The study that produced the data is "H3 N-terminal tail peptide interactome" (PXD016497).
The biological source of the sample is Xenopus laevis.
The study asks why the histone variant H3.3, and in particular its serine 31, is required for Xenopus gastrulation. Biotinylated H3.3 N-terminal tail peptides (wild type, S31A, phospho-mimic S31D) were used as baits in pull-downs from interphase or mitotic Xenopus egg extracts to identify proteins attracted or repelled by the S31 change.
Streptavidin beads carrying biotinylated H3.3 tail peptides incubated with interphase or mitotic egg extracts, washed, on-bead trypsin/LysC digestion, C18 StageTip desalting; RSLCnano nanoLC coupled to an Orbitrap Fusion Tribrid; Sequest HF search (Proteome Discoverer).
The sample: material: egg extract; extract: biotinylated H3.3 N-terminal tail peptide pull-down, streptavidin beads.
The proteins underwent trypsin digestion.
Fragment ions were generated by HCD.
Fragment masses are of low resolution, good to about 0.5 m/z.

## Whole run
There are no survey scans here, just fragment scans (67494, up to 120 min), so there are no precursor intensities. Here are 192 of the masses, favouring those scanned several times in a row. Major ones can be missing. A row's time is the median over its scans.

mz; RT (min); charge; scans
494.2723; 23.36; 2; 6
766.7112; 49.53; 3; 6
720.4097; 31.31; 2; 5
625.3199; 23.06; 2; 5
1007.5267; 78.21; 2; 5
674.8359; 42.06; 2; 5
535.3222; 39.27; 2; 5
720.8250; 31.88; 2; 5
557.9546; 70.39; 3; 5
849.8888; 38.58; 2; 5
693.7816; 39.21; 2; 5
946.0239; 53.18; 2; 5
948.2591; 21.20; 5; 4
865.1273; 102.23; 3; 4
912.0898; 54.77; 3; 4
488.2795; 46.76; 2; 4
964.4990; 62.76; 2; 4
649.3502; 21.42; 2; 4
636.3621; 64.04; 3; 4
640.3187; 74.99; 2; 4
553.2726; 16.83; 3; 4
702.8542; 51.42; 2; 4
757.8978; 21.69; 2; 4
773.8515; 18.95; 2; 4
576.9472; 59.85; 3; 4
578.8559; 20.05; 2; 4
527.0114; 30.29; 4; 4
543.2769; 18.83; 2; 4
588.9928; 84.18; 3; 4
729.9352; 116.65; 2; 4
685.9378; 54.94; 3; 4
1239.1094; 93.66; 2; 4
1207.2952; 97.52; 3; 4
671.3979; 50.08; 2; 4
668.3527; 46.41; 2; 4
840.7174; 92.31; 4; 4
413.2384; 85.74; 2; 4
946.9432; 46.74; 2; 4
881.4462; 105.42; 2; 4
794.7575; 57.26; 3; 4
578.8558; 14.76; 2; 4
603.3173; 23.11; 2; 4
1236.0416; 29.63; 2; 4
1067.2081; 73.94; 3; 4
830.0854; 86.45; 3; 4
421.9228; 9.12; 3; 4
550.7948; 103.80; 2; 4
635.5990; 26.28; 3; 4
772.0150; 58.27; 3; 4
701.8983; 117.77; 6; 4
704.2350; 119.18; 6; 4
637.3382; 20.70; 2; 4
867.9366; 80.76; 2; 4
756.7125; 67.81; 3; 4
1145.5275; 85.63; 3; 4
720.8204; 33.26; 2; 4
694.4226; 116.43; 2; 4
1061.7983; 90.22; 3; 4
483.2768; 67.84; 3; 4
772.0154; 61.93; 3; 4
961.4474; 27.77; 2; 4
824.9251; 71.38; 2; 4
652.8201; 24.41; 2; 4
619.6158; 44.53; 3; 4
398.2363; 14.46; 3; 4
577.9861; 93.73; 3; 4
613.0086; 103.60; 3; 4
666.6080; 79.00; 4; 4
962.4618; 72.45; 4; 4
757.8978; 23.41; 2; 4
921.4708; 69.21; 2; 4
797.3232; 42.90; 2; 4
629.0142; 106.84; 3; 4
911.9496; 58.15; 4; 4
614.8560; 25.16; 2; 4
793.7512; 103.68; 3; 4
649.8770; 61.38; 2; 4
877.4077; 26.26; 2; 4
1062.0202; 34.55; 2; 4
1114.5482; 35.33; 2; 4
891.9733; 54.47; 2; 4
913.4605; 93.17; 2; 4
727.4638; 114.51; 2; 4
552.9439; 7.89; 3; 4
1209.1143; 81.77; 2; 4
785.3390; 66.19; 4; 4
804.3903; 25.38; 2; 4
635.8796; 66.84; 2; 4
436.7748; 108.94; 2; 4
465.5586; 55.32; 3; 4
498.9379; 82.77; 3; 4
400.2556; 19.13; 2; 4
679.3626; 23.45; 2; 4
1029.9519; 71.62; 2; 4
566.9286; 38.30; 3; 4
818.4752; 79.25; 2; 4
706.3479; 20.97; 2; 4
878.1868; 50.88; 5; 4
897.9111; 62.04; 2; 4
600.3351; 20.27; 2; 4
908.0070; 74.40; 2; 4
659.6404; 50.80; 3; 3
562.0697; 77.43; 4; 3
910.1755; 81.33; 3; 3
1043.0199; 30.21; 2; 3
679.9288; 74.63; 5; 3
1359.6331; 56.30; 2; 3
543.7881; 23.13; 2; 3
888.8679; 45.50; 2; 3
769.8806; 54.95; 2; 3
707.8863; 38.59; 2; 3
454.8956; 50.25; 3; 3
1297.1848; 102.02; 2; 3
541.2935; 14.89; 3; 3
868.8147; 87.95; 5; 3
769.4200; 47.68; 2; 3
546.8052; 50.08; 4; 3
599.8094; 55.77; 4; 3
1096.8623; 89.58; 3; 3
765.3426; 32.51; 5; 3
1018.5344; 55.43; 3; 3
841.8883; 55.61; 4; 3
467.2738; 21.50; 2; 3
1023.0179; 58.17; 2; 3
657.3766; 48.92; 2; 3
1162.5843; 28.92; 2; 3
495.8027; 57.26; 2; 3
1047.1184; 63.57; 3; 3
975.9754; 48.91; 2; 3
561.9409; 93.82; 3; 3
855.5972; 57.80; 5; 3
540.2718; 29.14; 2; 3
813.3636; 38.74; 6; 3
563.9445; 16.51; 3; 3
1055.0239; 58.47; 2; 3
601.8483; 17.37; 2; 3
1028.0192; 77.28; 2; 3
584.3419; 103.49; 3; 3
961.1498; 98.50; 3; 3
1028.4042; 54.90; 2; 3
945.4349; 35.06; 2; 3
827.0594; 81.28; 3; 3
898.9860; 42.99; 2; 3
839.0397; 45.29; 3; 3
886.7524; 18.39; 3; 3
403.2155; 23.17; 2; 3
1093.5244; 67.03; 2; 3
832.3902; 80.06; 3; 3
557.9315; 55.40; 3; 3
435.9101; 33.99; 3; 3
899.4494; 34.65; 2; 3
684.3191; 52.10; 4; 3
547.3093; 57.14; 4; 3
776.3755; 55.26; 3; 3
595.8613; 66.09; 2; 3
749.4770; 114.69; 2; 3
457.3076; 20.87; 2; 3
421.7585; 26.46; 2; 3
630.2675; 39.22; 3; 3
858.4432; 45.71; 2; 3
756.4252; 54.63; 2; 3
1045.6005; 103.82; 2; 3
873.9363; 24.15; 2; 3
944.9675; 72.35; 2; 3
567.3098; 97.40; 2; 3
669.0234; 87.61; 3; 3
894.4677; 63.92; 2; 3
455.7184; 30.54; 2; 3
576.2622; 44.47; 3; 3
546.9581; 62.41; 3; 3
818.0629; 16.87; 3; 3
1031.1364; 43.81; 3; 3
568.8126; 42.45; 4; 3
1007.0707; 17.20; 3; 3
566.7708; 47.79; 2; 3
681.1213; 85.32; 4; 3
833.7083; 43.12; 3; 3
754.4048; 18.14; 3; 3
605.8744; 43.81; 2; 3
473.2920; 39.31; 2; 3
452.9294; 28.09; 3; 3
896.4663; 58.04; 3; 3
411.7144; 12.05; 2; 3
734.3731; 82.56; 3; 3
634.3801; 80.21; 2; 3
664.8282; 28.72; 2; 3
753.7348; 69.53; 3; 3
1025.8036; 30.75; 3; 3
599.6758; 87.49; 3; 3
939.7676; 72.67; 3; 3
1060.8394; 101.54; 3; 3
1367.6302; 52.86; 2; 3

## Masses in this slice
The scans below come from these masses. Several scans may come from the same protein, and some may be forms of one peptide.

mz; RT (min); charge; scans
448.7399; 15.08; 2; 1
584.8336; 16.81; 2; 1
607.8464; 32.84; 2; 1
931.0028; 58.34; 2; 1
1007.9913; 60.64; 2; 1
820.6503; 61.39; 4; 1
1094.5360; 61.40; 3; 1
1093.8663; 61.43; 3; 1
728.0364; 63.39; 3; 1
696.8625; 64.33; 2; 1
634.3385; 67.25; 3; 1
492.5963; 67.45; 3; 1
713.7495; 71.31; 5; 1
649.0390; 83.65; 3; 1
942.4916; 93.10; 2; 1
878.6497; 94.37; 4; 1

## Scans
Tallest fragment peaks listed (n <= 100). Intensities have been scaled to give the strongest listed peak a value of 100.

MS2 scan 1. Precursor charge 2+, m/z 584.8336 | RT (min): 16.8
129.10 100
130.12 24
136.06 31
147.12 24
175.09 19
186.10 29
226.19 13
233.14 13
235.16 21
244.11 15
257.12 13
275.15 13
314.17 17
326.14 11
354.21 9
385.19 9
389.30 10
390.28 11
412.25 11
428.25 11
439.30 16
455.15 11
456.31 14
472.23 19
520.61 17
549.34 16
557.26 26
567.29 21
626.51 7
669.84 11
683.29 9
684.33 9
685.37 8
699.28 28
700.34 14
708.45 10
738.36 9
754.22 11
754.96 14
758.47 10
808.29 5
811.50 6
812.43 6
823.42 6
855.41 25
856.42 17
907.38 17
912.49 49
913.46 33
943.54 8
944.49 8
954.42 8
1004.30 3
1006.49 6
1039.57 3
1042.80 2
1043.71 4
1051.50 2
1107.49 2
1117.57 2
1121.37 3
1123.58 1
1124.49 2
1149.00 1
Assigned peaks:
mz,ion
129.10,b2
175.09,y1
257.12,b3
314.17,b4
428.25,y7^2+
549.34,y10^2+
758.47,y6
855.41,y7
856.42,y7 M+1
912.49,y8
913.46,y8 M+1
Peptide: AGKGPGLQVWR
Posterior probability: 90%
From: Gelsolin (gsn.S, A0A8J0TN99)

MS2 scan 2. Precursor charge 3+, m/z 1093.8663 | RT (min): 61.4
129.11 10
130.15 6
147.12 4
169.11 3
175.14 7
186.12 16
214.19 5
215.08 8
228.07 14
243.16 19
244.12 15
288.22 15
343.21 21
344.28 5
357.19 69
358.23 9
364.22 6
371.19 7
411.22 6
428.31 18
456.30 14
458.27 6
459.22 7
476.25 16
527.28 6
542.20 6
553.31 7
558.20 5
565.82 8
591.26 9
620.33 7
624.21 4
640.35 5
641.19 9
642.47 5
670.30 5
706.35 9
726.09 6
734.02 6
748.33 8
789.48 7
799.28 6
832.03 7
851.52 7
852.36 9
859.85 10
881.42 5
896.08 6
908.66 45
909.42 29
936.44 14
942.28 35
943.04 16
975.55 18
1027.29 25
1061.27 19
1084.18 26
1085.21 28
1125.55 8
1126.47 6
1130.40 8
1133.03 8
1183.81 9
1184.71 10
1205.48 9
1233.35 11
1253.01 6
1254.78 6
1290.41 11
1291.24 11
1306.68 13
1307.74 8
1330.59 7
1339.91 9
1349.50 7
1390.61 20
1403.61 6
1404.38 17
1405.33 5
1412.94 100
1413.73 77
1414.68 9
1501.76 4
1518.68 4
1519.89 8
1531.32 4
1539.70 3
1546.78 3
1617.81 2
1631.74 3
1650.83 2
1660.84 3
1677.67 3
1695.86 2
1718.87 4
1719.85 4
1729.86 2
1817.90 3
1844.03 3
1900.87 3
Assigned peaks:
mz,ion
129.11,y1-18
147.12,y1
215.08,a2
243.16,b2
357.19,b3
358.23,b3 M+1
428.31,a4
456.30,b4
458.27,y5-18
459.22,y5-17
476.25,y5
553.31,b5
565.82,y11^2+
591.26,y6
706.35,y7
936.44,y9
942.28,y27^3+
975.55,y10-18 or y28^3+
1027.29,y20^2+
1130.40,y11
1133.03,y22^2+
1183.81,y23^2+
1233.35,y24^2+
1290.41,y25^2+
1412.94,y27^2+
1660.84,b15-17
Peptide: IENVPFDVTVLHESPAMAAQHGMVDDGSGKK
Posterior probability: 99%
From: Gelsolin (gsn.S, A0A8J0TN99)

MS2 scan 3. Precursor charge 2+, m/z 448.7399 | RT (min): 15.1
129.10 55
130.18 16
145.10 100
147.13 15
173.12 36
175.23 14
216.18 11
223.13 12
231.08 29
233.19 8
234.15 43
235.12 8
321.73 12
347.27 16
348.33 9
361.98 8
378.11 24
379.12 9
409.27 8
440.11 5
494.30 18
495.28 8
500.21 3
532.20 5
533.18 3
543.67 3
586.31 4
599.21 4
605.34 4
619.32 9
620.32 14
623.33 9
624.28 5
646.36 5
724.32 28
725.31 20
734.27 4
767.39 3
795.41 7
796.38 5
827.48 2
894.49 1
Assigned peaks:
mz,ion
129.10,y1-18
145.10,a2
147.13,y1
173.12,b2
216.18,y2-18
234.15,y2
347.27,y3
494.30,y4
532.20,b5-18
605.34,y5-18
623.33,y5
646.36,b6-17
724.32,y6
795.41,y7
Peptide: TATEFISK
Posterior probability: 99%
From: Gelsolin (gsn.S, A0A8J0TN99)

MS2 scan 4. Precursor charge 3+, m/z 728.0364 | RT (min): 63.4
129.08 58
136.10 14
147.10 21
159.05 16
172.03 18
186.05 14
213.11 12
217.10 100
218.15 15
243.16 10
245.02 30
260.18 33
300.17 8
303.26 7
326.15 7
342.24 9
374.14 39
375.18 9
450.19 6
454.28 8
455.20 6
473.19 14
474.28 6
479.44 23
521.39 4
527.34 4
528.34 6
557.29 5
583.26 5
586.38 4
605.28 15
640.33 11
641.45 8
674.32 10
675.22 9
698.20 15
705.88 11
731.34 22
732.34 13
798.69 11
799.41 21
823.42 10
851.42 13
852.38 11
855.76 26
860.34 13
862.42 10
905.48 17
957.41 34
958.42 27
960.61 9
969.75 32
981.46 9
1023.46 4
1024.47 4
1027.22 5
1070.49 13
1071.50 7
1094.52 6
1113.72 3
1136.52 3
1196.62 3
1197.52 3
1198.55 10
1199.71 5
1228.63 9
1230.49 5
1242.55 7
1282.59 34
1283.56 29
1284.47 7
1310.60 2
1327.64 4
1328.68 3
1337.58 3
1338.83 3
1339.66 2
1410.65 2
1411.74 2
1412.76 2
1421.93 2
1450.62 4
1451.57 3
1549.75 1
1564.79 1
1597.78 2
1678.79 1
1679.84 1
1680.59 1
Assigned peaks:
mz,ion
129.08,y1-18
147.10,y1
217.10,a2
243.16,y2-17
245.02,b2
260.18,y2
374.14,b3
375.18,y3
473.19,b4
474.28,b4 M+1
479.44,y9^2+
586.38,b5
674.32,y6
705.88,y13^2+
731.34,y7
732.34,y7 M+1
798.69,y15^2+
855.76,y16^2+
860.34,y8
957.41,y9
960.61,y18-18^2+
969.75,y18^2+
1070.49,y10
1071.50,y10 M+1
1094.52,b10-18
1282.59,y12
1283.56,y12 M+1
1410.65,y13
Peptide: MIEVLGEKPDLPEGPSDDLK
Posterior probability: 50%
Could also be: MIEVLGEKPDLPEGPSDDIK (50%)
The sequence fits with Ile and with Leu.
From: Gelsolin (gsn.S, A0A8J0TN99)

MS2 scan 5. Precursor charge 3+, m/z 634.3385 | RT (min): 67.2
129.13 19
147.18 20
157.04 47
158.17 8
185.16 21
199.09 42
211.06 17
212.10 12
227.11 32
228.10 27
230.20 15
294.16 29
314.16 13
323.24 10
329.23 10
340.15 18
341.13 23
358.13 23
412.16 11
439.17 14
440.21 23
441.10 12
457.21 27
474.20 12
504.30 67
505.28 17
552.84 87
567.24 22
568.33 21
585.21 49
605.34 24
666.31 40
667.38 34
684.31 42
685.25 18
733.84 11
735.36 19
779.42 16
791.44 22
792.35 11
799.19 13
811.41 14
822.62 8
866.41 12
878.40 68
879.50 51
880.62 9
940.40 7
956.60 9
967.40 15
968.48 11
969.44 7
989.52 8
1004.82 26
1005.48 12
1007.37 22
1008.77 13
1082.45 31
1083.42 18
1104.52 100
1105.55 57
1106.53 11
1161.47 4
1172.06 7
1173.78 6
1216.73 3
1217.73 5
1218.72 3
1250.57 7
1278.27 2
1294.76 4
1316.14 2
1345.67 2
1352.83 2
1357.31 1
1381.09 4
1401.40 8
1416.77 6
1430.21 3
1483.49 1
Assigned peaks:
mz,ion
129.13,y1-18
147.18,y1
230.20,b2
294.16,y2
340.15,b3-18
341.13,b3-17
358.13,b3
440.21,b4-17 or y8^2+
457.21,b4
504.30,y4
505.28,y4 M+1
552.84,y10^2+
567.24,b5-18
585.21,b5
605.34,y5
666.31,b6-18
684.31,b6
685.25,b6 M+1
779.42,b7-18
791.44,y7
792.35,y7 M+1
878.40,y8
989.52,y9-18
1005.48,b9-18
1007.37,y9
1104.52,y10
1105.55,y10 M+1
1217.73,y11
1218.72,y11 M+1
Peptide: QTQVQVLPESGETPLFK
Posterior probability: 99%
From: Gelsolin (gsn.S, A0A8J0TN99)

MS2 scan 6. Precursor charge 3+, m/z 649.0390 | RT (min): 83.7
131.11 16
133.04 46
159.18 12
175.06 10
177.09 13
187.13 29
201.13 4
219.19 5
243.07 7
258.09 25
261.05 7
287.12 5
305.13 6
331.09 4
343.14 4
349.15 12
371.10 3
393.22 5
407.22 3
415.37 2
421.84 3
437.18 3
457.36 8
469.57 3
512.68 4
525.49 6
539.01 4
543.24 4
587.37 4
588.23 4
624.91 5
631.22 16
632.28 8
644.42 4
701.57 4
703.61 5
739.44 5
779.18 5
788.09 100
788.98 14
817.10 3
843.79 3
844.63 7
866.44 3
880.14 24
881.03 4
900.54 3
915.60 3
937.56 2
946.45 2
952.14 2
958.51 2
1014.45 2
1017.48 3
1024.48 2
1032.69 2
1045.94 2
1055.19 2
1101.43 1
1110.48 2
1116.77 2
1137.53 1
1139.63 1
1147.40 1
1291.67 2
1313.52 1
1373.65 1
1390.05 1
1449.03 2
Assigned peaks:
mz,ion
159.18,a2
175.06,y1
187.13,b2
258.09,b3
343.14,a4
371.10,b4
739.44,y13^2+
788.09,y14^2+
844.63,y15^2+
880.14,y16^2+
Peptide: SVAIPAVSSGIFRFPLQR
Posterior probability: 90%
From: Poly(ADP-ribose) polymerase family member 9 L homeolog isoform X1 (parp9.L, A0A1L8EV64)

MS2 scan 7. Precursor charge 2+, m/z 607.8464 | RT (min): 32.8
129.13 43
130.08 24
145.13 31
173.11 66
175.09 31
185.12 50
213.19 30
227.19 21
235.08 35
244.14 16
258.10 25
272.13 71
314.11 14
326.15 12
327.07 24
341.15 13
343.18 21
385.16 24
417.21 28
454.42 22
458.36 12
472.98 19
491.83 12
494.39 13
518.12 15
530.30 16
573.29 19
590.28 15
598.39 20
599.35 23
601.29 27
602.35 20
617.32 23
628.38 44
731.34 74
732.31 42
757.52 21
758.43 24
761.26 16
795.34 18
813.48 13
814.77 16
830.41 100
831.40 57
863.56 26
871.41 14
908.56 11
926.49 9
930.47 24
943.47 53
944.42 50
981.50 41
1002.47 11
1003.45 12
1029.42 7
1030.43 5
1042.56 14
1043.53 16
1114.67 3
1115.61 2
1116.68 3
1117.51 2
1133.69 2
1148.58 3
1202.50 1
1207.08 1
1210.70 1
Assigned peaks:
mz,ion
145.13,a2
173.11,b2
175.09,y1
244.14,a3
272.13,b3
343.18,y3-17
385.16,b4
417.21,y4
530.30,y5
598.39,b6
617.32,y6
731.34,y7
732.31,y7 M+1
830.41,y8
831.40,y8 M+1
908.56,b10-18
926.49,b10
943.47,y9
1042.56,y10
Peptide: TAVIVNSLGANR
Posterior probability: 99%
From: Poly(ADP-ribose) polymerase family member 9 L homeolog isoform X1 (parp9.L, A0A1L8EV64)

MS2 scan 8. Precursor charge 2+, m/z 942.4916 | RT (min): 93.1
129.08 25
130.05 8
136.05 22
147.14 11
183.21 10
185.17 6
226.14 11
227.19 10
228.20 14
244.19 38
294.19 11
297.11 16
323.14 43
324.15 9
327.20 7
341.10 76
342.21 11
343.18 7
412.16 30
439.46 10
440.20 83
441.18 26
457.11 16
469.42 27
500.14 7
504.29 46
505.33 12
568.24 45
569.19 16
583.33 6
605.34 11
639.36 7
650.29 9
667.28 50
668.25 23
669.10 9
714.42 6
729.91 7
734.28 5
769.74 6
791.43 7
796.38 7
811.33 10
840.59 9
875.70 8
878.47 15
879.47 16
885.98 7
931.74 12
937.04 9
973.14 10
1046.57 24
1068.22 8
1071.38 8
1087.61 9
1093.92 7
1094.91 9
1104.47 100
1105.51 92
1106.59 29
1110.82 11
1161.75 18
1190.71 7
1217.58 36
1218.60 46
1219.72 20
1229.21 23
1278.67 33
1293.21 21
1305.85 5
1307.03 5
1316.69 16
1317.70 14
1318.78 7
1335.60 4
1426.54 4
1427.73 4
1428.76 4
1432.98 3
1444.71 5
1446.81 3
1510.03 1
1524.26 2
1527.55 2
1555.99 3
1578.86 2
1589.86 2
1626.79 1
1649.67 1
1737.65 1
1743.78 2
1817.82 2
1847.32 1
Against scan 5, the neutral mass is about 17.03 Da lighter. Shared peaks include scan 5's y1, y2, y4, y5, y7, y8, y10 and y11. Moved by the same mass: scan 5's b3 to 341.10, b4 to 440.20, b5 to 568.24, b6 to 667.28.
Assigned peaks:
mz,ion
129.08,y1-18
147.14,y1
185.17,a2
294.19,y2
323.14,b3-18
341.10,b3
412.16,a4
440.20,b4
441.18,b4 M+1
504.29,y4
505.33,y4 M+1
568.24,b5
569.19,b5 M+1
605.34,y5
639.36,a6
650.29,b6-17
667.28,b6
668.25,b6 M+1
734.28,y6
791.43,y7
878.47,y8
1104.47,y10
1217.58,y11
1316.69,y12
1317.70,y12 M+1
1444.71,y13
Peptide: [-17.0265]-QTQVQVLPESGETPLFK
Posterior probability: 99%
From: Gelsolin (gsn.S, A0A8J0TN99)

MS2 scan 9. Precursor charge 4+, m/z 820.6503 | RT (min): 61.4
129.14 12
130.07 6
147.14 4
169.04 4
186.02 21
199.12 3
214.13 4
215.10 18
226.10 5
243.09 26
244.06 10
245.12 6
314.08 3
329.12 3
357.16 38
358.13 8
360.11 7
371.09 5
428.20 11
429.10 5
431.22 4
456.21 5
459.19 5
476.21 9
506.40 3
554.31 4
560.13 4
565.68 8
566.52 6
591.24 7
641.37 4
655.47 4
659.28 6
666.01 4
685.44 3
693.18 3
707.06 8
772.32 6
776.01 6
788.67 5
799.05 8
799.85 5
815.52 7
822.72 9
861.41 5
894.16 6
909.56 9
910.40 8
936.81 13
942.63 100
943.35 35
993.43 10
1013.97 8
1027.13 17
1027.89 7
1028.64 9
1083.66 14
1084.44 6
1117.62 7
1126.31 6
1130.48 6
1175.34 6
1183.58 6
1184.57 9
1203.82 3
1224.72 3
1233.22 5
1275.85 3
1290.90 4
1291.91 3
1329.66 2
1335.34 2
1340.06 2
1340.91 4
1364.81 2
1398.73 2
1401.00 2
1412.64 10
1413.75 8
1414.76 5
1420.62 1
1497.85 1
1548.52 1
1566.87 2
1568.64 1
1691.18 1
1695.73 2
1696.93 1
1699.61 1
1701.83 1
The same neutral mass as scan 2, at another charge and at about the same time. The peaks in common include scan 2's y1, y5, y6, y11, y20^2+, y23^2+, y24^2+ and y27^2+.
Assigned peaks:
mz,ion
129.14,y1-18 or y2-18^2+
147.14,y1
215.10,a2
243.09,b2
329.12,a3
357.16,b3
358.13,b3 M+1
428.20,a4
456.21,b4
459.19,y5-17
476.21,y5
591.24,y6
822.72,y24^3+
894.16,y18^2+
993.43,y10
1027.13,y20^2+
1083.66,y21^2+
1130.48,y11
1183.58,y23^2+
1233.22,y24^2+
1329.66,y13
1412.64,y27^2+
Peptide: IENVPFDVTVLHESPAMAAQHGMVDDGSGKK
Posterior probability: 99%
From: Gelsolin (gsn.S, A0A8J0TN99)

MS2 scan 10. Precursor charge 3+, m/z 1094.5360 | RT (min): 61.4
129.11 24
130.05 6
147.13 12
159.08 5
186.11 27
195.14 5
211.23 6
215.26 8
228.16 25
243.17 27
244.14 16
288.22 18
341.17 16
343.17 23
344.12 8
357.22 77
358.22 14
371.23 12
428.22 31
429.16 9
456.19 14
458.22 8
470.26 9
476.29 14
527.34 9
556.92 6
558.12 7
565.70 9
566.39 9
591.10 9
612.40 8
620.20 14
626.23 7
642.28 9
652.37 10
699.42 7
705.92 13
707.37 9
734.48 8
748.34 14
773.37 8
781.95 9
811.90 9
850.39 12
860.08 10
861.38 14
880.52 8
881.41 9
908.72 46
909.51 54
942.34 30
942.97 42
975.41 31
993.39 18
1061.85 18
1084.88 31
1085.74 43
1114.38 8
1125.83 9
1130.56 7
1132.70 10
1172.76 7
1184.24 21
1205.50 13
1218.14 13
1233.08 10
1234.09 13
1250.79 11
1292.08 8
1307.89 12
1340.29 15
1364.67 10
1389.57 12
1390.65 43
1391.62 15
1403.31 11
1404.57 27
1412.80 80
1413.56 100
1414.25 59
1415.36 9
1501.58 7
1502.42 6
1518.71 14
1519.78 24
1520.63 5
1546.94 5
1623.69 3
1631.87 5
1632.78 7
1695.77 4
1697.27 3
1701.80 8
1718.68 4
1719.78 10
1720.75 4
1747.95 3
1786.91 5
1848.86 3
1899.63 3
Assigned peaks:
mz,ion
129.11,y1-18
147.13,y1
215.26,a2
243.17,b2
357.22,b3
358.22,b3 M+1
428.22,a4
456.19,b4
458.22,y5-18
476.29,y5
565.70,y11^2+
591.10,y6
850.39,y17^2+
942.34,y27^3+
975.41,y28^3+
993.39,y10
1114.38,b10
1130.56,y11
1172.76,b22^2+
1233.08,y24^2+
1364.67,b12
1412.80,y27^2+
1786.91,y18
Peptide: IENVPFDVTVLHESPAMAAQHGMVDDGSGKK picked at isotope +2
Posterior probability: 99%
From: Gelsolin (gsn.S, A0A8J0TN99)

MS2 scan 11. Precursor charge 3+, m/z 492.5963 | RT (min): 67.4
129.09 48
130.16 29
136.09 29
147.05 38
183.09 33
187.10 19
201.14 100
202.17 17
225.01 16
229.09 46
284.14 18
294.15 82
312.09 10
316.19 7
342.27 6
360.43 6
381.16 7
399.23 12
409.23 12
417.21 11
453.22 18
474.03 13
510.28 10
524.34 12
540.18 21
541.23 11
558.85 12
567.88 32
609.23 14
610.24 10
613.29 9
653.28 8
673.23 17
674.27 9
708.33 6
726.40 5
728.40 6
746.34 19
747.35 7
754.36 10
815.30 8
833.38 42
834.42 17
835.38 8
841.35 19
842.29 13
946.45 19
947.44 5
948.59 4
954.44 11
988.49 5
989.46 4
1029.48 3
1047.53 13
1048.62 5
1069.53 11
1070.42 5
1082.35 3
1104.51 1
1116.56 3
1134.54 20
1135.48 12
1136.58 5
Assigned peaks:
mz,ion
129.09,y1-18
147.05,y1
201.14,a2
229.09,b2
294.15,y2
316.19,y8^3+
342.27,b3
409.23,y3
417.21,y7^2+
474.03,y8^2+
524.34,y9^2+
558.85,y10-18^2+
567.88,y10^2+
609.23,y5
728.40,y6-18
746.34,y6
747.35,y6 M+1
815.30,y7-18
833.38,y7
834.42,y7 M+1
946.45,y8
947.44,y8 M+1
954.44,b9
1029.48,y9-18
1047.53,y9
1048.62,y9 M+1
1116.56,y10-18
1134.54,y10
1135.48,y10 M+1
Peptide: LDISTISHSIDFK
Posterior probability: 99%
From: Poly(ADP-ribose) polymerase family member 9 L homeolog isoform X1 (parp9.L, A0A1L8EV64)

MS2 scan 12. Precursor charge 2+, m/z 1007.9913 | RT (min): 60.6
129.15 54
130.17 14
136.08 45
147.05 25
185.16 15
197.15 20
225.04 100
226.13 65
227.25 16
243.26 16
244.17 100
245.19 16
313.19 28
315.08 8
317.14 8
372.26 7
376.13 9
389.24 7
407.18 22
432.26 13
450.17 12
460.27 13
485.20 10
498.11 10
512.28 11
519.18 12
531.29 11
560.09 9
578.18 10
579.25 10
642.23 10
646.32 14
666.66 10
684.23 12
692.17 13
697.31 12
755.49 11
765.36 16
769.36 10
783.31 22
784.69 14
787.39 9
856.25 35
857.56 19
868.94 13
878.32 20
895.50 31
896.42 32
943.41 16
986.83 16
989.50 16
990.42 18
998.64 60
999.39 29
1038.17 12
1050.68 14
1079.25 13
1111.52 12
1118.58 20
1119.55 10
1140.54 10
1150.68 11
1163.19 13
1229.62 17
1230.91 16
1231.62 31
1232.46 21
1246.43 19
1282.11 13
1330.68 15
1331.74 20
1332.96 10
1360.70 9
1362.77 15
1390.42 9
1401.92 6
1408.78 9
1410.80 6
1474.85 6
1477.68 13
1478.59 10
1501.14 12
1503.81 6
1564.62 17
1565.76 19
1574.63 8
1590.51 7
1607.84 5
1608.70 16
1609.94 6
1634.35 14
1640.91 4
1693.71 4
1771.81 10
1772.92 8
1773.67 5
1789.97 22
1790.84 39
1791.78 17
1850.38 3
Assigned peaks:
mz,ion
129.15,y1-18
136.08,Imm-Y
147.05,y1
197.15,a2
225.04,b2
244.17,y2
389.24,y3-18
407.18,y3
450.17,b4
460.27,y4-18
519.18,b5-18
684.23,b6
765.36,b7-18
769.36,y6
783.31,b7
856.25,y7
878.32,b8-18
895.50,y15^2+
896.42,b8
998.64,parent-18^2+
1118.58,y9
1119.55,y9 M+1
1140.54,b10-18
1231.62,y10
1232.46,y10 M+1
1330.68,y11
1477.68,y12
1478.59,y12 M+1
1564.62,y13
1565.76,y13 M+1
1607.84,b14
1771.81,y15-18
1772.92,y15-18 M+1
1789.97,y15
Peptide: HSPQSFVIFDSYQAYPK picked at isotope +1
Posterior probability: 99%
From: Poly(ADP-ribose) polymerase family member 9 L homeolog isoform X1 (parp9.L, A0A1L8EV64)

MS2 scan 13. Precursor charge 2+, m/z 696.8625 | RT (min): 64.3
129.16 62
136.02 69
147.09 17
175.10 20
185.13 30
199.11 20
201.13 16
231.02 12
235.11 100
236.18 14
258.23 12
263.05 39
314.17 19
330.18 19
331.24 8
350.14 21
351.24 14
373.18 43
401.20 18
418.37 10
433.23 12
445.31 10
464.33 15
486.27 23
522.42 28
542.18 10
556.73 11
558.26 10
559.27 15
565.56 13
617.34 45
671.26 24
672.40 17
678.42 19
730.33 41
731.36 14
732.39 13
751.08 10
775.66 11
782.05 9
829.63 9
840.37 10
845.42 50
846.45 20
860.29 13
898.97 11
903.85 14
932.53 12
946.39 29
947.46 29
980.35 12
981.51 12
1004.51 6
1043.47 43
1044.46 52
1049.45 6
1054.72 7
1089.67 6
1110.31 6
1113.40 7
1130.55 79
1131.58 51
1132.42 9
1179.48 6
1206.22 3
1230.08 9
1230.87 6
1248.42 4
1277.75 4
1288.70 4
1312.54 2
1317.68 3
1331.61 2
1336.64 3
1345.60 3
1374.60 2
Assigned peaks:
mz,ion
175.10,y1
235.11,a2
263.05,b2
350.14,b3
373.18,y3
486.27,y4
522.42,y9^2+
617.34,y5
730.33,y6
731.36,y6 M+1
845.42,y7
846.45,y7 M+1
946.39,y8
1043.47,y9
1089.67,a10
1113.40,y10-17
1130.55,y10
1131.58,y10 M+1
Peptide: YVSPTDIMIPTR
Posterior probability: 99%
From: Poly(ADP-ribose) polymerase family member 9 L homeolog isoform X1 (parp9.L, A0A1L8EV64)

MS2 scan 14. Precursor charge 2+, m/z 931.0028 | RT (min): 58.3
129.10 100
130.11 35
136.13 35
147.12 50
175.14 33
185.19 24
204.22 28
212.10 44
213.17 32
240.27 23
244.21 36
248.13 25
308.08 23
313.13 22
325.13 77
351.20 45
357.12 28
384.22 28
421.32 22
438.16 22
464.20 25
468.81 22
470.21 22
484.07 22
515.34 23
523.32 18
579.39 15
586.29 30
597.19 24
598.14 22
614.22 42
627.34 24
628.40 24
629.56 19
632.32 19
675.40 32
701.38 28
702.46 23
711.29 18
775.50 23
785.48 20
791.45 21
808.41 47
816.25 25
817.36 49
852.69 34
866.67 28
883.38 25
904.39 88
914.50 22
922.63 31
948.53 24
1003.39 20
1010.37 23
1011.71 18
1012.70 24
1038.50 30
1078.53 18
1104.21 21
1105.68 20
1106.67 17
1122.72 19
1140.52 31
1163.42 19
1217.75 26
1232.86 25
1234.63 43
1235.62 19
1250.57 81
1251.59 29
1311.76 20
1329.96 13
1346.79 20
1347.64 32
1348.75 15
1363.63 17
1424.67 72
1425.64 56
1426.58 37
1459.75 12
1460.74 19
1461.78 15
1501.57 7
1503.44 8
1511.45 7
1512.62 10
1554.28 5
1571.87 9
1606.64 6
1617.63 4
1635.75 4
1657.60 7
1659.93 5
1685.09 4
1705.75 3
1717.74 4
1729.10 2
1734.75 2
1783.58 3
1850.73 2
Assigned peaks:
mz,ion
129.10,y1-18
136.13,Imm-Y
147.12,y1
204.22,y2
351.20,y3
384.22,b5-18
464.20,y4
515.34,b6
627.34,y5
1105.68,y9
1106.67,y9 M+1
1217.75,b12-17
1234.63,b12
1235.62,b12 M+1
1346.79,y11
1459.75,y12
1685.09,y15-18
Peptide: ASGSVLIQNNHIYLFGK
Posterior probability: 99%
From: Poly(ADP-ribose) polymerase family member 9 L homeolog isoform X1 (parp9.L, A0A1L8EV64)

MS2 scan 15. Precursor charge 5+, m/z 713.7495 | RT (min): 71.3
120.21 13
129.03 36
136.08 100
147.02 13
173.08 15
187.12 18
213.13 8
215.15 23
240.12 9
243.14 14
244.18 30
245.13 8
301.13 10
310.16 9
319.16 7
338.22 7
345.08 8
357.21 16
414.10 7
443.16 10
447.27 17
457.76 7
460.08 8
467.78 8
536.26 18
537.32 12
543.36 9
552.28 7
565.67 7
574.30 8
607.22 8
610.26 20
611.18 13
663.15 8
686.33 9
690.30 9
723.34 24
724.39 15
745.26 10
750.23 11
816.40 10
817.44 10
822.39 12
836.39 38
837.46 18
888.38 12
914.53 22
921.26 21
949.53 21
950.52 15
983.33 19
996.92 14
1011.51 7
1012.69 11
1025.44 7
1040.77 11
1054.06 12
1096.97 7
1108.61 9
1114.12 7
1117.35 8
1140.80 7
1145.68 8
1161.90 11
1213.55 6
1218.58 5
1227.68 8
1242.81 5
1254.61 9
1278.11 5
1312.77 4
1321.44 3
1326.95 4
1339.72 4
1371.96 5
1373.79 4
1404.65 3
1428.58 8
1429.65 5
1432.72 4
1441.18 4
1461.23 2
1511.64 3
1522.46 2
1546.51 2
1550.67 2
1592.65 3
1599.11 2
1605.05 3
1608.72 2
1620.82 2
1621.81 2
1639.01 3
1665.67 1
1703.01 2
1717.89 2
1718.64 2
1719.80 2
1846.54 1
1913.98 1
Assigned peaks:
mz,ion
120.21,Imm-F
129.03,y1-18
136.08,Imm-Y
147.02,y1
215.15,a2
243.14,b2
310.16,y2
357.21,b3
443.16,b4-17
447.27,y3
460.08,b4
610.26,y4
686.33,y11^2+
723.34,y5
816.40,b7
836.39,y6
837.46,y6 M+1
949.53,y7
950.52,y7 M+1
1108.61,b10-17 or y28^3+
1254.61,b11
1428.58,y12
1429.65,y12 M+1
1550.67,b27-18^2+
Peptide: IENCEKVPVLESHYGQFYGGDSYIILYHYK
Posterior probability: 99%
From: Gelsolin (gsn.S, A0A8J0TN99)

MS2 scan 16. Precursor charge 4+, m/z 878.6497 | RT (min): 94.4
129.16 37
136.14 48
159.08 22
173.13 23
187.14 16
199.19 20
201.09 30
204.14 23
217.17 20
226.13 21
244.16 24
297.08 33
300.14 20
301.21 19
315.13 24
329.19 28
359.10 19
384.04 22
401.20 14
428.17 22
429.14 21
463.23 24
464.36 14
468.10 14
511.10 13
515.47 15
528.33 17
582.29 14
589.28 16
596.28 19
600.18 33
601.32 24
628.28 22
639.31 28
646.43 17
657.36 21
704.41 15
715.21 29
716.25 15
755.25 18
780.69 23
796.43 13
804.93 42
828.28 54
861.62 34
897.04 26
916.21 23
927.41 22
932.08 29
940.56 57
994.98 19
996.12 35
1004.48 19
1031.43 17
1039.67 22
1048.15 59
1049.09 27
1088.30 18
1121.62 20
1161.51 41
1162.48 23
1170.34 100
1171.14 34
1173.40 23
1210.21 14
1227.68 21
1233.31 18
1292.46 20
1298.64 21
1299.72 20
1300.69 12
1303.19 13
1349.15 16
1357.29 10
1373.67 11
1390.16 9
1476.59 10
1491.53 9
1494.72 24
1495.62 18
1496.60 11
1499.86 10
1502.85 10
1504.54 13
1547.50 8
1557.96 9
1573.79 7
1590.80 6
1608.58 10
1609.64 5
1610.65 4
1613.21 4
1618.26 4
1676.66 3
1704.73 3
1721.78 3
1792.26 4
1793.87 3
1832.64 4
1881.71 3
Assigned peaks:
mz,ion
129.16,b2 or y1-18
187.14,y2-17
204.14,y2
329.19,b4-18
428.17,b5-18
463.23,y5
582.29,y6-18
589.28,y11^2+
600.18,y6
628.28,b7-18
646.43,b7
704.41,y13^2+
715.21,y7
716.25,y7 M+1
780.69,y22^3+
804.93,y15^2+
828.28,y8
897.04,y17^2+
927.41,y9
940.56,y18^2+
1004.48,y19^2+
1048.15,y20^2+
1121.62,y21^2+
1170.34,y22^2+
1173.40,b12
1292.46,y12
1390.16,b27-18^2+
1476.59,y14-18 or a15
1494.72,y14
1495.62,y14 M+1
1504.54,b15
1590.80,y15-18
1608.58,y15
1609.64,y15 M+1
1704.73,y16-17
1721.78,y16
Peptide: GAMSVSLVADQNPFSQSALNSDDCFVLDHGSDGK
Posterior probability: 99%
From: Gelsolin (gsn.S, A0A8J0TN99)

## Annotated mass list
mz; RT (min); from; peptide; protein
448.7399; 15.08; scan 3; TATEFISK; gsn.S
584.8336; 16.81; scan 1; AGKGPGLQVWR; gsn.S
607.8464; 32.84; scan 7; TAVIVNSLGANR; parp9.L
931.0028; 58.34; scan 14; ASGSVLIQNNHIYLFGK; parp9.L
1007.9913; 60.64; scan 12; HSPQSFVIFDSYQAYPK picked at isotope +1; parp9.L
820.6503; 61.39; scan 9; IENVPFDVTVLHESPAMAAQHGMVDDGSGKK; gsn.S
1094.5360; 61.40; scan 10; IENVPFDVTVLHESPAMAAQHGMVDDGSGKK picked at isotope +2; gsn.S
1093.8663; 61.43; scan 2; IENVPFDVTVLHESPAMAAQHGMVDDGSGKK; gsn.S
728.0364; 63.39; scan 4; MIEVLGEKPDLPEGPSDDLK (I or L uncertain); gsn.S
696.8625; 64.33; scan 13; YVSPTDIMIPTR; parp9.L
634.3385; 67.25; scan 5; QTQVQVLPESGETPLFK; gsn.S
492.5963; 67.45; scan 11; LDISTISHSIDFK; parp9.L
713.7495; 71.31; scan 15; IENCEKVPVLESHYGQFYGGDSYIILYHYK; gsn.S
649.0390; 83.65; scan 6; SVAIPAVSSGIFRFPLQR; parp9.L
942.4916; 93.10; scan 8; [-17.0265]-QTQVQVLPESGETPLFK; gsn.S
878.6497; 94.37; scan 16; GAMSVSLVADQNPFSQSALNSDDCFVLDHGSDGK; gsn.S

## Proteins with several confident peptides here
- Scans 1, 2, 3, 4, 5, 8, 9, 10, 15 and 16: 7 peptides of Gelsolin (gsn.S, A0A8J0TN99). These scans cover residues 27-37, 235-254, 273-306, 326-333, 339-355, 382-412 and 417-446 of its 751 residues.
- Scans 6, 7, 11, 12, 13 and 14: 6 peptides of Poly(ADP-ribose) polymerase family member 9 L homeolog isoform X1 (parp9.L, A0A1L8EV64). These scans cover residues 195-212, 371-382, 411-422, 575-591, 687-699 and 892-908 of its 920 residues.